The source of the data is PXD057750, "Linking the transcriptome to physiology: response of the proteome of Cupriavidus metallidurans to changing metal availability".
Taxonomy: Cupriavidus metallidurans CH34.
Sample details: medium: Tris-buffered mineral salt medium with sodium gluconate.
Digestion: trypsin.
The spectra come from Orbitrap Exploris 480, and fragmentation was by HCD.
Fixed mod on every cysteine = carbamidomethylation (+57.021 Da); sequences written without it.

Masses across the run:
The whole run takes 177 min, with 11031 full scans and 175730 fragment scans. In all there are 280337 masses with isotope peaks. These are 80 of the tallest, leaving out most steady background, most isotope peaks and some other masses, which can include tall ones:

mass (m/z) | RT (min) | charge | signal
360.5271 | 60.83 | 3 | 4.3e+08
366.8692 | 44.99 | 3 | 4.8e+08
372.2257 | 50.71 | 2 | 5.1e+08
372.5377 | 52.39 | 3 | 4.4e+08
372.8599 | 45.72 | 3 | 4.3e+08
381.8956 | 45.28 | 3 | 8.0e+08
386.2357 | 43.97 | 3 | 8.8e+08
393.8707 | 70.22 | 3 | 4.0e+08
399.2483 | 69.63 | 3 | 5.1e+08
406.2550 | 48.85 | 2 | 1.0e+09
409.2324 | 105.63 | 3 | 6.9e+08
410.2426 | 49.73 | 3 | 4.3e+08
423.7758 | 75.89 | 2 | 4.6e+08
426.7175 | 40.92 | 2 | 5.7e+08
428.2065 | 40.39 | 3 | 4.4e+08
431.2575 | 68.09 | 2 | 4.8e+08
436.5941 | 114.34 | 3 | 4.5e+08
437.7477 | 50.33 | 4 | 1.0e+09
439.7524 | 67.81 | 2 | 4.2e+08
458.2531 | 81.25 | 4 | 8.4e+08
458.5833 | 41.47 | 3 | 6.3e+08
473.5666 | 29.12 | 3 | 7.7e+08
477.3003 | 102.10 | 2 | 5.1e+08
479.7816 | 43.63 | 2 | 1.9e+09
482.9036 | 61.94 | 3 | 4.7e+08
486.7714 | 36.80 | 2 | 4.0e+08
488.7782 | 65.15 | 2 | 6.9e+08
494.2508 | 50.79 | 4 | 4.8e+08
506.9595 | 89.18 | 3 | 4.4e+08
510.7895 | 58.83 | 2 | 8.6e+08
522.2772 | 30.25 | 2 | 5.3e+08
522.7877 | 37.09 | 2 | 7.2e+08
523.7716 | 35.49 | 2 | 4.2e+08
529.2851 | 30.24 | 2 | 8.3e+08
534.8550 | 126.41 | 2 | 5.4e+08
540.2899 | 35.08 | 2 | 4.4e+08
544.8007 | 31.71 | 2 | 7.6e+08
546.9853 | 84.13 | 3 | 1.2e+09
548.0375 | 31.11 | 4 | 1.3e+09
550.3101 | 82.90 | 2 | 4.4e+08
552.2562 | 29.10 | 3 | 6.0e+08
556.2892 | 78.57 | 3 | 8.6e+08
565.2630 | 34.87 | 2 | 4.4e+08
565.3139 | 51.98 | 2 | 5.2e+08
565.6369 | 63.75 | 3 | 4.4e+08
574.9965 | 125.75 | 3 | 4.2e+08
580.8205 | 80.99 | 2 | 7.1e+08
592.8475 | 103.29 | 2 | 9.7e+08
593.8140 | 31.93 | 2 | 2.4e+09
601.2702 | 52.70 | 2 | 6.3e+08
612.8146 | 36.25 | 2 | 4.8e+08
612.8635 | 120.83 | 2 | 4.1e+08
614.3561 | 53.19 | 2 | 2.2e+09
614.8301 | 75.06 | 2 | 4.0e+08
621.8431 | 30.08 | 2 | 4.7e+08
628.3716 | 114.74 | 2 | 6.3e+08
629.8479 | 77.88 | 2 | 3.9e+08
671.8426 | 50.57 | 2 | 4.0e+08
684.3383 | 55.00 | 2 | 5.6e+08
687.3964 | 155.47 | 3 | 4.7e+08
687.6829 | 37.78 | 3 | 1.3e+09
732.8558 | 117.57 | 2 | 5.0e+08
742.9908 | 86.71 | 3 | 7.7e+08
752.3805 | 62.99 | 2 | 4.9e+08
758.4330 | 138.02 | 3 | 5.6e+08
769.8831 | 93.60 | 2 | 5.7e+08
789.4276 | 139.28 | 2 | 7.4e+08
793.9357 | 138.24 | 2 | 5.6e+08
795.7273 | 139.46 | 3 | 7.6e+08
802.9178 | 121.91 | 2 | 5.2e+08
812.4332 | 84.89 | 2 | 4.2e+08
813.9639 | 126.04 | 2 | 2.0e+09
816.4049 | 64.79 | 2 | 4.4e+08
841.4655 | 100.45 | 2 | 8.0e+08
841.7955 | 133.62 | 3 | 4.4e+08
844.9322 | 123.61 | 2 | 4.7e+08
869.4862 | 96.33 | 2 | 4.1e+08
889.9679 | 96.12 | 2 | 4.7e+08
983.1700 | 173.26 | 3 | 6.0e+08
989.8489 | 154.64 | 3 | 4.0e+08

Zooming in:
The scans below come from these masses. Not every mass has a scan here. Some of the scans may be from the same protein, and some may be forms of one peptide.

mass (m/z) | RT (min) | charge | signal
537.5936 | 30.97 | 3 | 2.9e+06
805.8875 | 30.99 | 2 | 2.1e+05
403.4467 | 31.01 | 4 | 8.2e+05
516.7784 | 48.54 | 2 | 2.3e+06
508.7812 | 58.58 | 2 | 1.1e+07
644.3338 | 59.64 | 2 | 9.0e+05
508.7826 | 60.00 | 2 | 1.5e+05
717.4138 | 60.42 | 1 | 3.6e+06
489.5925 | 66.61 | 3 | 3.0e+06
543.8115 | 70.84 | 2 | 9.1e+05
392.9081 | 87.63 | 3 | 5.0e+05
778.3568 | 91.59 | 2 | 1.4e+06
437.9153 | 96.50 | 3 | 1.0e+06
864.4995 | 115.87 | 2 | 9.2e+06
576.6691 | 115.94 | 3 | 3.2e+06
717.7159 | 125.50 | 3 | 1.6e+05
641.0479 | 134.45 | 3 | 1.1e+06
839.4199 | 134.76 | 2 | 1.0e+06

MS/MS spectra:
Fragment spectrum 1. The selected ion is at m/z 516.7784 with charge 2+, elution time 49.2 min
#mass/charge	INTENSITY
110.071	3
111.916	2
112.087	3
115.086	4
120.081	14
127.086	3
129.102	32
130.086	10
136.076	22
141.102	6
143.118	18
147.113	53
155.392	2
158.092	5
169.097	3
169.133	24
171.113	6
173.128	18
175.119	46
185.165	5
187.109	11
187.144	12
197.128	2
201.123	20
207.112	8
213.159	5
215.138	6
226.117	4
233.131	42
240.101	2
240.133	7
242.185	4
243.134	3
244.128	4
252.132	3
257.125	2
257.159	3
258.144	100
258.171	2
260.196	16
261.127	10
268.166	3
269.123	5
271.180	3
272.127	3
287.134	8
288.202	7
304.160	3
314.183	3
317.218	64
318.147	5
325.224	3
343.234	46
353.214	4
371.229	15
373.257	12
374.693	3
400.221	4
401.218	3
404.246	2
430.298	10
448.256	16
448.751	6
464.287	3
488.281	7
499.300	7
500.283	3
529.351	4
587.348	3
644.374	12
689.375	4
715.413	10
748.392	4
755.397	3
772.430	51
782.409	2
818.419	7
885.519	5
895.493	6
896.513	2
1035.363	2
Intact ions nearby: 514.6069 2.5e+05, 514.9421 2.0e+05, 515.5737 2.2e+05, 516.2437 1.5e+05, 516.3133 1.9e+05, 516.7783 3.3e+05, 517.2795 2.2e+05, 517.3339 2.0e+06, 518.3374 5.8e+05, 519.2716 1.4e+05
Fragment matches: 175.119 is y1 | 373.257 is y3 | 488.281 is y4 | 587.348 is y5 | 644.374 is y6 | 715.413 is y7 | 772.430 is y8 | 885.519 is y9 | 261.127 is b2 | 318.147 is b3 | 158.092 is y1-NH3 | 257.159 is y2-NH3 | 314.183 is y6-NH3^2 | 755.397 is y8-NH3 | 197.128 is b2-CH4SO | 233.131 is a2 | 112.087 is Imm-R-NH3
Proposed sequence: M[+15.9949]IGAGVDVVR
Assignment confidence: confident
From: Pyruvate kinase (pykA1, Q1LR38)

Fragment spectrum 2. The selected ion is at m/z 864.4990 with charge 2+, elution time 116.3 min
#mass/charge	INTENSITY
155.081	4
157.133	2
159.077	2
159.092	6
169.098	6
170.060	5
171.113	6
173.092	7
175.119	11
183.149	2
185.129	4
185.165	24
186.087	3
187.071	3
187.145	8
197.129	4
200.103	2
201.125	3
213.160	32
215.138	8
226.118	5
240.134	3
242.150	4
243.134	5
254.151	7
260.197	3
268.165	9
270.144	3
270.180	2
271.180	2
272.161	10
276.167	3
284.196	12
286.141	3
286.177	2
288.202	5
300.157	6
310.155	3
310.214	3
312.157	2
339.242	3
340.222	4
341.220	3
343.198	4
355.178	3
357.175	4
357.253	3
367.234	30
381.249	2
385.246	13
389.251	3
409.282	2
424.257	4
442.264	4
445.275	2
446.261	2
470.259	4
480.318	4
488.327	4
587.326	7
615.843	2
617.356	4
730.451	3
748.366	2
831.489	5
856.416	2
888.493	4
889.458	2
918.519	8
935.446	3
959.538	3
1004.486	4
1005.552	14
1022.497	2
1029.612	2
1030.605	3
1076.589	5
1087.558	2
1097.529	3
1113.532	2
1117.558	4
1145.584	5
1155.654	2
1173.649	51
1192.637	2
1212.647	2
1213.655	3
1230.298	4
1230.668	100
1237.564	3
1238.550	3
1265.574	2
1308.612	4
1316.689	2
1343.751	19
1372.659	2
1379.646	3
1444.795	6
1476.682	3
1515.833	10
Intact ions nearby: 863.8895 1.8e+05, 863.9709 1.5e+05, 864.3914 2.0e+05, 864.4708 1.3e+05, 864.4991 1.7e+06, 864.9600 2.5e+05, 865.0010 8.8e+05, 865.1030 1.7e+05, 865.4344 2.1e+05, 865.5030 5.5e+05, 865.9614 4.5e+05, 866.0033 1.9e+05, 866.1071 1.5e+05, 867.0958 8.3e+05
Fragment matches: 175.119 is y1 | 276.167 is y2 | 389.251 is y3 | 488.327 is y4 | 617.356 is y5 | 730.451 is y6 | 831.489 is y7 | 918.519 is y8 | 1005.552 is y9 | 1076.589 is y10 | 1173.649 is y11 | 587.326 is y11^2 | 1230.668 is y12 | 615.843 is y12^2 | 1343.751 is y13 | 1444.795 is y14 | 1515.833 is y15 | 213.160 is b2 | 284.196 is b3 | 385.246 is b4 | 1155.654 is y11-H2O | 1212.647 is y12-H2O | 1213.655 is y12-NH3 | 367.234 is b4-H2O | 480.318 is b5-H2O | 185.165 is a2 | 155.081 is int. GP | 159.077 is int. AS | 169.098 is int. PA | 171.113 is int. VA | 173.092 is int. AT | 187.145 is int. TI-CO | 197.129 is int. TI-H2O | 215.138 is int. TI | 226.118 is int. GPA | 243.134 is int. LE | 254.151 is int. VAT-H2O | 268.165 is int. IGP | 272.161 is int. VAT | 286.177 is int. ATI | 343.198 is int. ATIG
Proposed sequence: IVATIGPASSTLEVLTR
Assignment confidence: confident
From: Pyruvate kinase (pykA1, Q1LR38)

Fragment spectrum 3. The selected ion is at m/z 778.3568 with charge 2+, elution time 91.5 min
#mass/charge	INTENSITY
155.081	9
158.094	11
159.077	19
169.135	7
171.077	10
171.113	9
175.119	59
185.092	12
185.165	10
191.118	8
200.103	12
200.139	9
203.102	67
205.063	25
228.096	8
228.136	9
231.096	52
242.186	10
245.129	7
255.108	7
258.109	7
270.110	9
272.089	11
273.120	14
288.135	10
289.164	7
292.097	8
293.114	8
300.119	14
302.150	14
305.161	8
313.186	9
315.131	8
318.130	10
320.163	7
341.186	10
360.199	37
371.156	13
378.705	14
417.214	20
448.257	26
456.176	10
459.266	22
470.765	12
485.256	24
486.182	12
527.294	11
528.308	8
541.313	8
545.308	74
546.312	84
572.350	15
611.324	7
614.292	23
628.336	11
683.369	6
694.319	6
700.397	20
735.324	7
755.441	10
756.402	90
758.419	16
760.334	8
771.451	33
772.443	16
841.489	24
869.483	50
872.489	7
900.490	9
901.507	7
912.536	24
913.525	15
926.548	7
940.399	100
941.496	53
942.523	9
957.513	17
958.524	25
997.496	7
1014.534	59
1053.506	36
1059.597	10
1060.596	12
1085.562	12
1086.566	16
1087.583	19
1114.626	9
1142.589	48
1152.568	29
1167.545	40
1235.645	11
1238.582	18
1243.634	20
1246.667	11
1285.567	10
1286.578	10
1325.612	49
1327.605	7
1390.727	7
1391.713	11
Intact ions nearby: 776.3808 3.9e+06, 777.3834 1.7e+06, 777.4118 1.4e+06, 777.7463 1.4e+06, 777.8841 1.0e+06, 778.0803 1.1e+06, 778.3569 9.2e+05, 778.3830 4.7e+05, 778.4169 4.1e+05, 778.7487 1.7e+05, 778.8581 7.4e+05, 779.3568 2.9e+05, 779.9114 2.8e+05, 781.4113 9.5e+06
Fragment matches: 175.119 is y1 | 614.292 is y4 | 1053.506 is y7 | 1167.545 is y8 | 1238.582 is y9 | 1325.612 is y10 | 231.096 is b2 | 318.130 is b3 | 158.094 is y1-NH3 | 305.161 is y2-NH3 | 760.334 is y5-NH3 | 300.119 is b3-H2O | 371.156 is b4-H2O | 486.182 is b5-NH3 | 203.102 is a2 | 255.108 is int. SAN-H2O | 273.120 is int. SAN | 456.176 is int. YYE
Proposed sequence: TESANLYYEYFR
Assignment confidence: confident
From: Antibiotic biosynthesis monooxygenase (Rmet_5441, Q1LC26)
Probably co-isolated: RAELASAGIAFTGAGGEAQLVANR (3+, m/z 777.41): 360.199 is y3 | 459.266 is y4 | 572.350 is y5 | 628.336 is b6 | 756.402 is b8 | 771.451 is y7 | 869.483 is b9 | 900.490 is y8 | 957.513 is y9 | 1014.534 is y10 | 1085.562 is y11 | 1087.583 is b11 | 1142.589 is y12 | 1243.634 is y13

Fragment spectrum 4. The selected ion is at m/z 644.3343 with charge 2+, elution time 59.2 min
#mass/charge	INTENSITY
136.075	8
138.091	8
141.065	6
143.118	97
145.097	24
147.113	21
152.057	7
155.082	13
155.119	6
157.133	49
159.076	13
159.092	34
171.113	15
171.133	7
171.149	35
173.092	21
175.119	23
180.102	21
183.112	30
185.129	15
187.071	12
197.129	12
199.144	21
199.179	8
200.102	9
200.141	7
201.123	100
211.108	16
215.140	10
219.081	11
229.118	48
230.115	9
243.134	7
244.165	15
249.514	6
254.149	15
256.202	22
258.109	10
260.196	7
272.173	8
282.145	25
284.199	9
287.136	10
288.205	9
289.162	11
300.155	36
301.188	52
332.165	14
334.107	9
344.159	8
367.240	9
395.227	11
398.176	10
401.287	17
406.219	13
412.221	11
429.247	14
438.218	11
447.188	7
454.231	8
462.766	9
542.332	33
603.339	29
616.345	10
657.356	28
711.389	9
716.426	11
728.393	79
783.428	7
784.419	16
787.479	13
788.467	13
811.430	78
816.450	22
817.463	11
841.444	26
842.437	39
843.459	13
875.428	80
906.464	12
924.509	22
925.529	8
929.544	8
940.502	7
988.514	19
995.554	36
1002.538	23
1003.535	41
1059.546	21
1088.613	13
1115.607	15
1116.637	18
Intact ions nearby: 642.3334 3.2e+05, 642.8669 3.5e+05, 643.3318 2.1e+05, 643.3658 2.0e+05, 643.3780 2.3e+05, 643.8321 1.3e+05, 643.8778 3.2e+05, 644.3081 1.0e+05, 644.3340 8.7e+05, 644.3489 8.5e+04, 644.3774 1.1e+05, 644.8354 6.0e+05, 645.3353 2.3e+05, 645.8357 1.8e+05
Fragment matches: 147.113 is y1 | 244.165 is y2 | 301.188 is y3 | 429.247 is y4 | 542.332 is y5 | 657.356 is y6 | 728.393 is y7 | 875.428 is y8 | 438.218 is y8^2 | 988.514 is y9 | 1059.546 is y10 | 229.118 is b2 | 300.155 is b3 | 412.221 is y4-NH3 | 811.430 is y8-CH4SO | 406.219 is y8-CH4SO^2 | 924.509 is y9-CH4SO | 995.554 is y10-CH4SO | 211.108 is b2-H2O | 282.145 is b3-H2O | 395.227 is b4-H2O | 201.123 is a2 | 284.199 is int. VAI | 332.165 is int. AIM[+15.9949] | 334.107 is int. M[+15.9949]AD | 447.188 is int. IM[+15.9949]AD
Proposed sequence: EVAIM[+15.9949]ADLQGPK
Assignment confidence: confident
From: Pyruvate kinase (pykA1, Q1LR38)

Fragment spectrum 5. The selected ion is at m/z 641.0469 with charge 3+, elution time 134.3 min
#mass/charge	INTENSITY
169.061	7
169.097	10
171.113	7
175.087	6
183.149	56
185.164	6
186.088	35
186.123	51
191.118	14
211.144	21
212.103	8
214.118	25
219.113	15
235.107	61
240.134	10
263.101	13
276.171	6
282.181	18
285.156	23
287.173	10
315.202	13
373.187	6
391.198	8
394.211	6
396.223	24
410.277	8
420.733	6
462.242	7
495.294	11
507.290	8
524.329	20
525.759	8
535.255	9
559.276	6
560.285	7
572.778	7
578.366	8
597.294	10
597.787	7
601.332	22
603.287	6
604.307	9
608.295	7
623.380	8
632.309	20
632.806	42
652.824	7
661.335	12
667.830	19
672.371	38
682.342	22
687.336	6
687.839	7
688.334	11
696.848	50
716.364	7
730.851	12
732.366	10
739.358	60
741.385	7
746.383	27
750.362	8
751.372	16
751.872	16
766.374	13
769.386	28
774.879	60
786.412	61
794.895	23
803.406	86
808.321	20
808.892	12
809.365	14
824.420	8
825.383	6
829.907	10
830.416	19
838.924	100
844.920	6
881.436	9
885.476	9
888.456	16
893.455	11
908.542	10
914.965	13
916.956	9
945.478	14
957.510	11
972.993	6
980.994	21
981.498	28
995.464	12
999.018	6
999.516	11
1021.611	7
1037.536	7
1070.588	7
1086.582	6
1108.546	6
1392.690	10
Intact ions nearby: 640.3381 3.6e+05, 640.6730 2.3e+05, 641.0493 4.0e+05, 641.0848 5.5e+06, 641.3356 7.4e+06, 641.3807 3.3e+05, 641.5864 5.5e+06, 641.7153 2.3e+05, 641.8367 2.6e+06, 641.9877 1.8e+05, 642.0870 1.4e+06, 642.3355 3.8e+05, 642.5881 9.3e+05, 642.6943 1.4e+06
Fragment matches: 908.542 is y8 | 1021.611 is y9 | 219.113 is b2 | 623.380 is y11-NH3^2 | 191.118 is a2
Proposed sequence: FALLVDQLIGQHQVVLK
Assignment confidence: unlikely
From: Chemotaxis protein CheA (cheA, Q1LH15), if the peptide is right

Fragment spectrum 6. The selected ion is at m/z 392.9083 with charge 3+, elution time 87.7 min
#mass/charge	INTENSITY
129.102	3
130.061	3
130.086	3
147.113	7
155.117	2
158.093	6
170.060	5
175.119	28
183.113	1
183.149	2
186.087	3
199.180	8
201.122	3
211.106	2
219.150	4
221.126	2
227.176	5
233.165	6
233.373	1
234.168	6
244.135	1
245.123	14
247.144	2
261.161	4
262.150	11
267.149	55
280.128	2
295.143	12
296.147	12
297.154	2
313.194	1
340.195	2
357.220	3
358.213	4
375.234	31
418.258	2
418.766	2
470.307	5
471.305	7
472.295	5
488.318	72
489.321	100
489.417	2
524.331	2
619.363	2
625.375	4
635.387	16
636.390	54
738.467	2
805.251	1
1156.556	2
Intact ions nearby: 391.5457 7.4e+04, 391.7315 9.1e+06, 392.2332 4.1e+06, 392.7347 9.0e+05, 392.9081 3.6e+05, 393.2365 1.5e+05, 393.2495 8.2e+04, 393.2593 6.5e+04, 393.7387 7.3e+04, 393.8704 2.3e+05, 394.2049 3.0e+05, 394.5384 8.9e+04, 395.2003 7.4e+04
Fragment matches: 175.119 is y1 | 524.331 is y4 | 625.375 is y5 | 313.194 is y5^2 | 738.467 is y6 | 418.258 is y7^2 | 227.176 is b2 | 158.093 is y1-NH3 | 635.387 is b6-H2O | 199.180 is a2
Proposed sequence: IIDPLTHLVR
Assignment confidence: probable
From: Chemotaxis protein CheA (cheA, Q1LH15)

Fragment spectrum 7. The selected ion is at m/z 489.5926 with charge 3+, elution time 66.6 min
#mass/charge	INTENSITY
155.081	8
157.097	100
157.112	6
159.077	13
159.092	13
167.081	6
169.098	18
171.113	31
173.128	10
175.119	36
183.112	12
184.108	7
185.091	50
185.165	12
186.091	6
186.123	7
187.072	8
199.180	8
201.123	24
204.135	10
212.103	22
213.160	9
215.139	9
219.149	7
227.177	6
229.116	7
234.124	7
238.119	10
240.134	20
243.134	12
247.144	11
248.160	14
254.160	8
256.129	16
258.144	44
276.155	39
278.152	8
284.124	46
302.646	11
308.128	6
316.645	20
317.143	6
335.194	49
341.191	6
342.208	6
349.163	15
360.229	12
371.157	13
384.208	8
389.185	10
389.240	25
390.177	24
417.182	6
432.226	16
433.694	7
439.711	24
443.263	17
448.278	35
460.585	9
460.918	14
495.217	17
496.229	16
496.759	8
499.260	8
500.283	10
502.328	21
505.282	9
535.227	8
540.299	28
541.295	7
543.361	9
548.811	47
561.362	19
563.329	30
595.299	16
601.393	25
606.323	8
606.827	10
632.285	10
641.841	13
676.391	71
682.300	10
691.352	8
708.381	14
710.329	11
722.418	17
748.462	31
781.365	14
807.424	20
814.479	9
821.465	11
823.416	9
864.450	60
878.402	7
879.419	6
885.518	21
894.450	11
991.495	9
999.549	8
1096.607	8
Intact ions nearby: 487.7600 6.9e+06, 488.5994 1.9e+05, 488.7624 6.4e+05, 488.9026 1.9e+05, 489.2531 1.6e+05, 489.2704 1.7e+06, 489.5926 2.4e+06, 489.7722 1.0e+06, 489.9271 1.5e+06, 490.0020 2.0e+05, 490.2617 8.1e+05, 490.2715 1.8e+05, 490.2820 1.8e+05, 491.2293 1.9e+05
Fragment matches: 276.155 is y2 | 389.240 is y3 | 502.328 is y4 | 601.393 is y5 | 748.462 is y6 | 885.518 is y7 | 443.263 is y7^2 | 999.549 is y8 | 500.283 is y8^2 | 1096.607 is y9 | 548.811 is y9^2 | 606.323 is y10^2 | 641.841 is y11^2 | 460.585 is y12^3 | 185.091 is b2 | 256.129 is b3 | 371.157 is b4 | 433.694 is b8^2 | 258.144 is y2-H2O | 540.299 is y9-NH3^2 | 167.081 is b2-H2O | 238.119 is b3-H2O | 157.097 is a2 | 284.124 is int. PAD | 349.163 is int. PNH | 360.229 is int. FVI | 495.217 is int. PADPN | 496.229 is int. PNHF | 595.299 is int. PNHFV | 708.381 is int. PNHFVI | 460.918 is y12^3 M+1 | 606.827 is y10^2 M+1
Proposed sequence: SPADPNHFVILEK
Assignment confidence: confident
From: Antibiotic biosynthesis monooxygenase (Rmet_5441, Q1LC26)

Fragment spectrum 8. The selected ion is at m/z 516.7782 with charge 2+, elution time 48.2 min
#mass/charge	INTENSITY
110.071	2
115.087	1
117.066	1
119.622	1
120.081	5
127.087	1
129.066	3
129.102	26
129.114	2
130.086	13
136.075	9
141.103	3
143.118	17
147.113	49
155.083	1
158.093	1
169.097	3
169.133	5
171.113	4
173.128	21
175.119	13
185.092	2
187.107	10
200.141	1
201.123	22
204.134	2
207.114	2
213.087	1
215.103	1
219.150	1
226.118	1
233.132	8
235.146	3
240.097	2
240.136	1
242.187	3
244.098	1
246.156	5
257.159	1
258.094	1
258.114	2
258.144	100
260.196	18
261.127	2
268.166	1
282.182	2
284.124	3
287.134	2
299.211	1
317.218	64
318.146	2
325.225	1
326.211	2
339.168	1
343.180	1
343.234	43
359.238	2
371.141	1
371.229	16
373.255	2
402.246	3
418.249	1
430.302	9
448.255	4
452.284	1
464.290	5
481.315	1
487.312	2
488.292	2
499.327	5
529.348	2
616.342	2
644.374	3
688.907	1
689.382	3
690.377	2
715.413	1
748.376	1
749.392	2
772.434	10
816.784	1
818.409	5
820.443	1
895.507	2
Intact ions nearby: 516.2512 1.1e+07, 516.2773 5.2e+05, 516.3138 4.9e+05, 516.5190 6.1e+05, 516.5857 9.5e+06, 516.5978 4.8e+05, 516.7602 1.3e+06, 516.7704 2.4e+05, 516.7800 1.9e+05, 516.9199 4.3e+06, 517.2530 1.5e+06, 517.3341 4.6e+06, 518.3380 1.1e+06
Same precursor as scan 1. Recurring here: that scan's b2, b3, y1, y3, y4, y6, y7 and y8.
Fragment matches: 175.119 is y1 | 373.255 is y3 | 488.292 is y4 | 644.374 is y6 | 715.413 is y7 | 772.434 is y8 | 261.127 is b2 | 318.146 is b3 | 158.093 is y1-NH3 | 257.159 is y2-NH3 | 233.132 is a2 | 129.114 is Imm-R
Proposed sequence: M[+15.9949]IGAGVDVVR
Assignment confidence: probable
From: Pyruvate kinase (pykA1, Q1LR38)

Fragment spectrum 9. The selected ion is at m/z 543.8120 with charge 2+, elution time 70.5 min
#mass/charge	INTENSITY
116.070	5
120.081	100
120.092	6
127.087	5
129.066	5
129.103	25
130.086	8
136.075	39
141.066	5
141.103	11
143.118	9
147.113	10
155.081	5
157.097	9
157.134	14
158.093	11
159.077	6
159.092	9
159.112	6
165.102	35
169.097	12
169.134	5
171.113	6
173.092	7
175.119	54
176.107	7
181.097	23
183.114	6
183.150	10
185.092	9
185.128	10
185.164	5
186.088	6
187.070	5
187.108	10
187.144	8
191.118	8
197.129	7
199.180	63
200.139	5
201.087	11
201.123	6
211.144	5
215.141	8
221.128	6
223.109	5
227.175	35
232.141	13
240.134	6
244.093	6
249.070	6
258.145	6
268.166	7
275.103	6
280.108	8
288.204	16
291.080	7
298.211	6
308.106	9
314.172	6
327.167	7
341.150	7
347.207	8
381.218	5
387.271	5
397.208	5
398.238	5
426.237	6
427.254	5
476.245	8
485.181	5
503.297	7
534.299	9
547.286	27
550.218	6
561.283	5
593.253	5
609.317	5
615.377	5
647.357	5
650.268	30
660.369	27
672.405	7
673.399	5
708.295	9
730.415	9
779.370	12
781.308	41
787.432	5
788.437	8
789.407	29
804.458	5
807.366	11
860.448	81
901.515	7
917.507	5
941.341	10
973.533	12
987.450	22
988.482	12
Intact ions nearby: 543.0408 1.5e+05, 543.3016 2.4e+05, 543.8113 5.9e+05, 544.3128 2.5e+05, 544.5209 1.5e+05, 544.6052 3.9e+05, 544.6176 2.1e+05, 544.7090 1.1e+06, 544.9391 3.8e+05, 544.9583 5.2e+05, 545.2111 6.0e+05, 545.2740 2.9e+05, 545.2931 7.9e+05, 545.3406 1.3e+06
Fragment matches: 175.119 is y1 | 347.207 is y3 | 476.245 is y4 | 547.286 is y5 | 660.369 is y6 | 789.407 is y7 | 860.448 is y8 | 973.533 is y9 | 227.175 is b2 | 298.211 is b3 | 427.254 is b4 | 158.093 is y1-NH3 | 199.180 is a2 | 314.172 is int. LAE
Proposed sequence: LLAELAEATR
Assignment confidence: confident
From: Antibiotic biosynthesis monooxygenase (Rmet_5441, Q1LC26)

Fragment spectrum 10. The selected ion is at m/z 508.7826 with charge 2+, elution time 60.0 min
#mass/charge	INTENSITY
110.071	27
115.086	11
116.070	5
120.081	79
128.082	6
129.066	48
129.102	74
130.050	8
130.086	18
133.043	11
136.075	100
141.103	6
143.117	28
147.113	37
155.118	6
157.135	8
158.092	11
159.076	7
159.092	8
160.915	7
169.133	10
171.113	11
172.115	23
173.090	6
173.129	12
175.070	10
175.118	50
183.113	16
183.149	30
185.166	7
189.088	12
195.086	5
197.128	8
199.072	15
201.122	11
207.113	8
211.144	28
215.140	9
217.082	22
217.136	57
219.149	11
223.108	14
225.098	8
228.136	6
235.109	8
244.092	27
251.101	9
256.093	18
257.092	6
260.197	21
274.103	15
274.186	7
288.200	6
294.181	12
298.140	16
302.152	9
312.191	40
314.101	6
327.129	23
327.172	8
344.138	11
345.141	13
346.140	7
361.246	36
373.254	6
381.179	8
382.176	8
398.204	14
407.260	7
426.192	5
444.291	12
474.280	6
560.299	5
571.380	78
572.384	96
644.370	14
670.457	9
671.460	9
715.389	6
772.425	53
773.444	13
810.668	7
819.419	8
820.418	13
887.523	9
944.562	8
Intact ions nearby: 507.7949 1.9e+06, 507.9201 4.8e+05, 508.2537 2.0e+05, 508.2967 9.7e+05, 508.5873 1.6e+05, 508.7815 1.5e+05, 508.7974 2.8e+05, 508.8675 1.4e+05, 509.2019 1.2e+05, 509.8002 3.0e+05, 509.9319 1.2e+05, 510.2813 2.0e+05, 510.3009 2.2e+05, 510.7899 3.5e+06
Against scan 8, the neutral mass is about 15.99 Da lighter. The peaks in common include that scan's y1, y3, y6 and y8. Shifted by that mass: that scan's b3 to 302.152.
Fragment matches: 175.118 is y1 | 274.186 is y2 | 373.254 is y3 | 294.181 is y5^2 | 644.370 is y6 | 772.425 is y8 | 302.152 is b3 | 158.092 is y1-NH3 | 217.136 is a2
Proposed sequence: MIGAGVDVVR
Assignment confidence: probable
From: Pyruvate kinase (pykA1, Q1LR38)
Probably co-isolated: AGDTVPITLK (2+, m/z 507.79): 129.066 is b2 | 147.113 is y1 | 244.092 is b3 | 260.197 is y2 | 345.141 is b4 | 361.246 is y3 | 571.380 is y5

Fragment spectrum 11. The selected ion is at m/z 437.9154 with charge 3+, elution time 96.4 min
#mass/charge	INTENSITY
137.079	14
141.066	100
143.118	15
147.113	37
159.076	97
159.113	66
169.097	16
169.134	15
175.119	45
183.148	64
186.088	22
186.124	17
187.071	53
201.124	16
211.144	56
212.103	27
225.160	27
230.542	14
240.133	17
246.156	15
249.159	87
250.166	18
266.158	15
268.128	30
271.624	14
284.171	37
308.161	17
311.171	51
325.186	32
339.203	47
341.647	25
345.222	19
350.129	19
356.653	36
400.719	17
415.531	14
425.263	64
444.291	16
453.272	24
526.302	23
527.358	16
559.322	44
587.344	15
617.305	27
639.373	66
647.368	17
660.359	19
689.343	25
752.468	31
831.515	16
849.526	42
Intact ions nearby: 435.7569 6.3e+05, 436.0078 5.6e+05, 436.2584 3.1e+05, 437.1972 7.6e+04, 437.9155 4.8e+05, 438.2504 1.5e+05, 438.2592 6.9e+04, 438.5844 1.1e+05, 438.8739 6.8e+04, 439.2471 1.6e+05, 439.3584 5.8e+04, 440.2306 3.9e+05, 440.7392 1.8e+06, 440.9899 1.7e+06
Fragment matches: 147.113 is y1 | 284.171 is y2 | 526.302 is y4 | 639.373 is y5 | 752.468 is y6 | 849.526 is y7 | 425.263 is y7^2 | 187.071 is b2 | 350.129 is b3 | 831.515 is y7-H2O | 159.076 is a2 | 453.272 is int. PLLE
Proposed sequence: GEYLPLLELHK
Assignment confidence: confident
From: Chemotaxis protein CheA (cheA, Q1LH15)

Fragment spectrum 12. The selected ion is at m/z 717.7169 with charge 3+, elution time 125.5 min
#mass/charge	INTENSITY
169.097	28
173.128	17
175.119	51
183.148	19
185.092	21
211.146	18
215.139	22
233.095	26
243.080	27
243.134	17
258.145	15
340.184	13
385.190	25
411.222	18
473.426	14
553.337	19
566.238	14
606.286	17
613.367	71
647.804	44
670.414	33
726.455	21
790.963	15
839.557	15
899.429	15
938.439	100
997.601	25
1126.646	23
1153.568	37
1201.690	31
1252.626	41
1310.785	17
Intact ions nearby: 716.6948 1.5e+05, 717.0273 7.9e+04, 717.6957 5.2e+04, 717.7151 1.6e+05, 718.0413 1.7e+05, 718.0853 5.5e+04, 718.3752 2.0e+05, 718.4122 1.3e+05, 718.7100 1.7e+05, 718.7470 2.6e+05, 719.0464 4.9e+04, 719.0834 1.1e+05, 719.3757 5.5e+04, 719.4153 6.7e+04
Fragment matches: 175.119 is y1 | 613.367 is y5 | 726.455 is y6 | 997.601 is y9 | 1201.690 is y11 | 606.286 is b11^2 | 1126.646 is y10-H2O | 647.804 is b12-H2O^2
Proposed sequence: ESAHFQHLGFGTIIPLLDR
Assignment confidence: probable
From: Antibiotic biosynthesis monooxygenase (Rmet_5441, Q1LC26)

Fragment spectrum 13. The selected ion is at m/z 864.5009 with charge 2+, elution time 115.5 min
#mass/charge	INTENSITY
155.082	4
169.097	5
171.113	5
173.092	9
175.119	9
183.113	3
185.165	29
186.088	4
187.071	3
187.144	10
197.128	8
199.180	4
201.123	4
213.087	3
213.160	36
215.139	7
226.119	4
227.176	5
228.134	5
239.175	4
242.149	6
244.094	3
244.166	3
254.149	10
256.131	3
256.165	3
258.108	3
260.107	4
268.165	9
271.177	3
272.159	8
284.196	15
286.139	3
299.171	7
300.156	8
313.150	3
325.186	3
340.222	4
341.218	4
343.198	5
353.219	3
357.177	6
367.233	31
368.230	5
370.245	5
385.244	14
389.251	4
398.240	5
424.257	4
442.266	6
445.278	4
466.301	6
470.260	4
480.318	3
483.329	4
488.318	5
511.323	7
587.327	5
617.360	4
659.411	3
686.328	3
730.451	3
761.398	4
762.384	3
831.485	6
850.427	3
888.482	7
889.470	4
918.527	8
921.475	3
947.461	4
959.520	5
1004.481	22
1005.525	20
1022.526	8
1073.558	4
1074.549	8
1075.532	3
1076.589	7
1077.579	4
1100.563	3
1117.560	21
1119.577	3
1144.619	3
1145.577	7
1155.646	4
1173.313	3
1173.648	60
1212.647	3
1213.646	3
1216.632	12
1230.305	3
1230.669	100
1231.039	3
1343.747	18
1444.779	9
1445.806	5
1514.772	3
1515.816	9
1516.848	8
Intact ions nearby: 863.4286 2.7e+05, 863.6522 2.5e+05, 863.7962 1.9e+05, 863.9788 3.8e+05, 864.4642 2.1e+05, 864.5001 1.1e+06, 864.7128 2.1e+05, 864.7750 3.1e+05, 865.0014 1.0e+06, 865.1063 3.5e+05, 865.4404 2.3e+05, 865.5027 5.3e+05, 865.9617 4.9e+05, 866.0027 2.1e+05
The same precursor as scan 2. Shared peaks include that scan's y6, y7, y8, y10, y11, y11^2, y12 and y13.
Fragment matches: 175.119 is y1 | 389.251 is y3 | 488.318 is y4 | 617.360 is y5 | 730.451 is y6 | 831.485 is y7 | 918.527 is y8 | 1076.589 is y10 | 1173.648 is y11 | 587.327 is y11^2 | 1230.669 is y12 | 1343.747 is y13 | 213.160 is b2 | 284.196 is b3 | 385.244 is b4 | 1155.646 is y11-H2O | 1212.647 is y12-H2O | 1213.646 is y12-NH3 | 367.233 is b4-H2O | 480.318 is b5-H2O | 185.165 is a2 | 155.082 is int. GP | 169.097 is int. PA | 171.113 is int. VA | 173.092 is int. AT | 187.144 is int. TI-CO | 197.128 is int. TI-H2O | 215.139 is int. TI | 226.119 is int. GPA | 254.149 is int. VAT-H2O | 256.131 is int. PAS | 268.165 is int. IGP | 272.159 is int. VAT | 313.150 is int. GPAS | 343.198 is int. ATIG
Proposed sequence: IVATIGPASSTLEVLTR
Assignment confidence: confident
From: Pyruvate kinase (pykA1, Q1LR38)

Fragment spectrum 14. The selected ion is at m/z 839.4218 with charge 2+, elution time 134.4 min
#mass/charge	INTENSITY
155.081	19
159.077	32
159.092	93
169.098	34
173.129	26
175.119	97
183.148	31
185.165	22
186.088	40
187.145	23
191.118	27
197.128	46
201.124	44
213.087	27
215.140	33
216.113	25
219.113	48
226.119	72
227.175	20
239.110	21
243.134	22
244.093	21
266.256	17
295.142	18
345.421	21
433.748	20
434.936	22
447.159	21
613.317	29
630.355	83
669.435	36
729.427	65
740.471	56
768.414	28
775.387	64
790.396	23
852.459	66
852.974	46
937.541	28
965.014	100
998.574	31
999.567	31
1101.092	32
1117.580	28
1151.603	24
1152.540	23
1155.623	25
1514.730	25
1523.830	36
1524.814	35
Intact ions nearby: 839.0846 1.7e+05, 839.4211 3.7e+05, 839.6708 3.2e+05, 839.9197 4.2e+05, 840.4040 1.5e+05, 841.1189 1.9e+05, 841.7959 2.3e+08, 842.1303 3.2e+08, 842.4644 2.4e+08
Fragment matches: none
Proposed sequence: no reliable match

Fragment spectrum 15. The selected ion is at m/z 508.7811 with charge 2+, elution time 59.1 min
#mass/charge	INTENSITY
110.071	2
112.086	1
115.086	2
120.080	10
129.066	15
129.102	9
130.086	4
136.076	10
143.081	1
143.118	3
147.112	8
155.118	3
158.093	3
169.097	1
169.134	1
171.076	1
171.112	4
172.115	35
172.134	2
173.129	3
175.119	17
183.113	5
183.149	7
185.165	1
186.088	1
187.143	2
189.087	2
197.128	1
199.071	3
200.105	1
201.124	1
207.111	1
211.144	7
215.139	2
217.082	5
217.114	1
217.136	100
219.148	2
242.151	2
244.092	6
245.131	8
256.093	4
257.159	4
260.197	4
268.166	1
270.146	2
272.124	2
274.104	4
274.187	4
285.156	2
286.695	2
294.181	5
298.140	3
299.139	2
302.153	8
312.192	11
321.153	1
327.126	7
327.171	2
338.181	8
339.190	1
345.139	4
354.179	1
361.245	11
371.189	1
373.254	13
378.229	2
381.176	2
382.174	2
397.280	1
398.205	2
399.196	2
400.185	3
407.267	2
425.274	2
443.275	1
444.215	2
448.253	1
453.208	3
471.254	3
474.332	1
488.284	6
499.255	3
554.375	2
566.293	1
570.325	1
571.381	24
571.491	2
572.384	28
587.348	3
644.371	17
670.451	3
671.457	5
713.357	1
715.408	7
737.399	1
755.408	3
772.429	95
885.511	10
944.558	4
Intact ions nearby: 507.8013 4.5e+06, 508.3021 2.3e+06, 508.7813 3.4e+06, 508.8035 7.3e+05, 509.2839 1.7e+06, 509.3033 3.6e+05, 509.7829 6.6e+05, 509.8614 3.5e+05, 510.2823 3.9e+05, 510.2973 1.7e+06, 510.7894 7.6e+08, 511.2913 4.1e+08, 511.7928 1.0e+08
The same precursor as scan 10. Shared peaks include scan 10's b3, y1, y2, y3, y5^2, y6 and y8.
Fragment matches: 175.119 is y1 | 274.187 is y2 | 373.254 is y3 | 488.284 is y4 | 587.348 is y5 | 294.181 is y5^2 | 644.371 is y6 | 715.408 is y7 | 772.429 is y8 | 885.511 is y9 | 245.131 is b2 | 302.153 is b3 | 158.093 is y1-NH3 | 257.159 is y2-NH3 | 471.254 is y4-NH3 | 570.325 is y5-NH3 | 755.408 is y8-NH3 | 217.136 is a2 | 143.118 is int. IG-CO | 171.112 is int. IG | 186.088 is int. GAG | 242.151 is int. IGA | 272.124 is int. GVD | 285.156 is int. GAGV | 371.189 is int. GVDV | 112.086 is Imm-R-NH3
Proposed sequence: MIGAGVDVVR
Assignment confidence: confident
From: Pyruvate kinase (pykA1, Q1LR38)
Probably co-isolated: AGDTVPITLK (2+, m/z 507.79): 129.066 is b2 | 147.112 is y1 | 244.092 is b3 | 260.197 is y2 | 345.139 is b4 | 361.245 is y3 | 571.381 is y5 | 670.451 is y6

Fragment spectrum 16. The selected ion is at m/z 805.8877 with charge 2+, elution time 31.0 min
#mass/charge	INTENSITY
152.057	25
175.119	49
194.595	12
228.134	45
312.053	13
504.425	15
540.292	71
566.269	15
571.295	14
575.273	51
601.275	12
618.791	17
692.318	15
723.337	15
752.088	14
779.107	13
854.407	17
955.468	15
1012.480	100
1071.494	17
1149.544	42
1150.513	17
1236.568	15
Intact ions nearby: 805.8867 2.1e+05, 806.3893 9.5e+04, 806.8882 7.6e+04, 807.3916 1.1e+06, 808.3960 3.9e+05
Fragment matches: 175.119 is y1 | 540.292 is y4 | 854.407 is y7 | 955.468 is y8 | 1012.480 is y9 | 1149.544 is y10 | 575.273 is y10^2 | 1236.568 is y11 | 618.791 is y11^2 | 692.318 is y12^2 | 228.134 is b2 | 1071.494 is b10 | 566.269 is y10-H2O^2
Proposed sequence: LNFSHGTAQDHIDR
Assignment confidence: confident
From: Pyruvate kinase (pykA1, Q1LR38)

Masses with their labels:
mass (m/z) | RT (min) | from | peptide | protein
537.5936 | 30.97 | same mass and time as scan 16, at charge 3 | LNFSHGTAQDHIDR | pykA1
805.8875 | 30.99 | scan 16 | LNFSHGTAQDHIDR | pykA1
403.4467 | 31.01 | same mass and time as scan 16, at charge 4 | LNFSHGTAQDHIDR | pykA1
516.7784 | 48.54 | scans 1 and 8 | M[+15.9949]IGAGVDVVR | pykA1
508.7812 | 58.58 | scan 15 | MIGAGVDVVR | pykA1
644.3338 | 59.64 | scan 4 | EVAIM[+15.9949]ADLQGPK | pykA1
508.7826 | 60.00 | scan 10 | MIGAGVDVVR | pykA1
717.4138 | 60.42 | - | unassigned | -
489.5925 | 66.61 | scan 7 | SPADPNHFVILEK | Antibiotic biosynthesis monooxygenase (Q1LC26)
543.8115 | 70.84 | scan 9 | LLAELAEATR | Antibiotic biosynthesis monooxygenase (Q1LC26)
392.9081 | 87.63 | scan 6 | IIDPLTHLVR | cheA
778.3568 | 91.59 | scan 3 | TESANLYYEYFR | Antibiotic biosynthesis monooxygenase (Q1LC26)
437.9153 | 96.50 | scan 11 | GEYLPLLELHK | cheA
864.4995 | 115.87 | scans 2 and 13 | IVATIGPASSTLEVLTR | pykA1
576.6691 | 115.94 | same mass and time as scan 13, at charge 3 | IVATIGPASSTLEVLTR | pykA1
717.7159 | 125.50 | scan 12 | ESAHFQHLGFGTIIPLLDR | Antibiotic biosynthesis monooxygenase (Q1LC26)
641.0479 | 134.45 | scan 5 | FALLVDQLIGQHQVVLK (only a guess) | cheA, if the peptide is right
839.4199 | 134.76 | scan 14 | unassigned | -

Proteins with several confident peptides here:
- Scans 1, 2, 4, 8, 10, 13, 15 and 16: 4 peptides of Pyruvate kinase (pykA1, Q1LR38). These scans cover residues 7-47 and 61-72 of its 479 residues.
- Scans 3, 7, 9 and 12: 4 peptides of Antibiotic biosynthesis monooxygenase (Rmet_5441, Q1LC26). These scans cover residues 37-71 and 83-101 of its 114 residues.
- Scans 6 and 11: 2 peptides of Chemotaxis protein CheA (cheA, Q1LH15). These scans cover residues 388-397 and 574-584 of its 671 residues. Scan 5 may belong here too.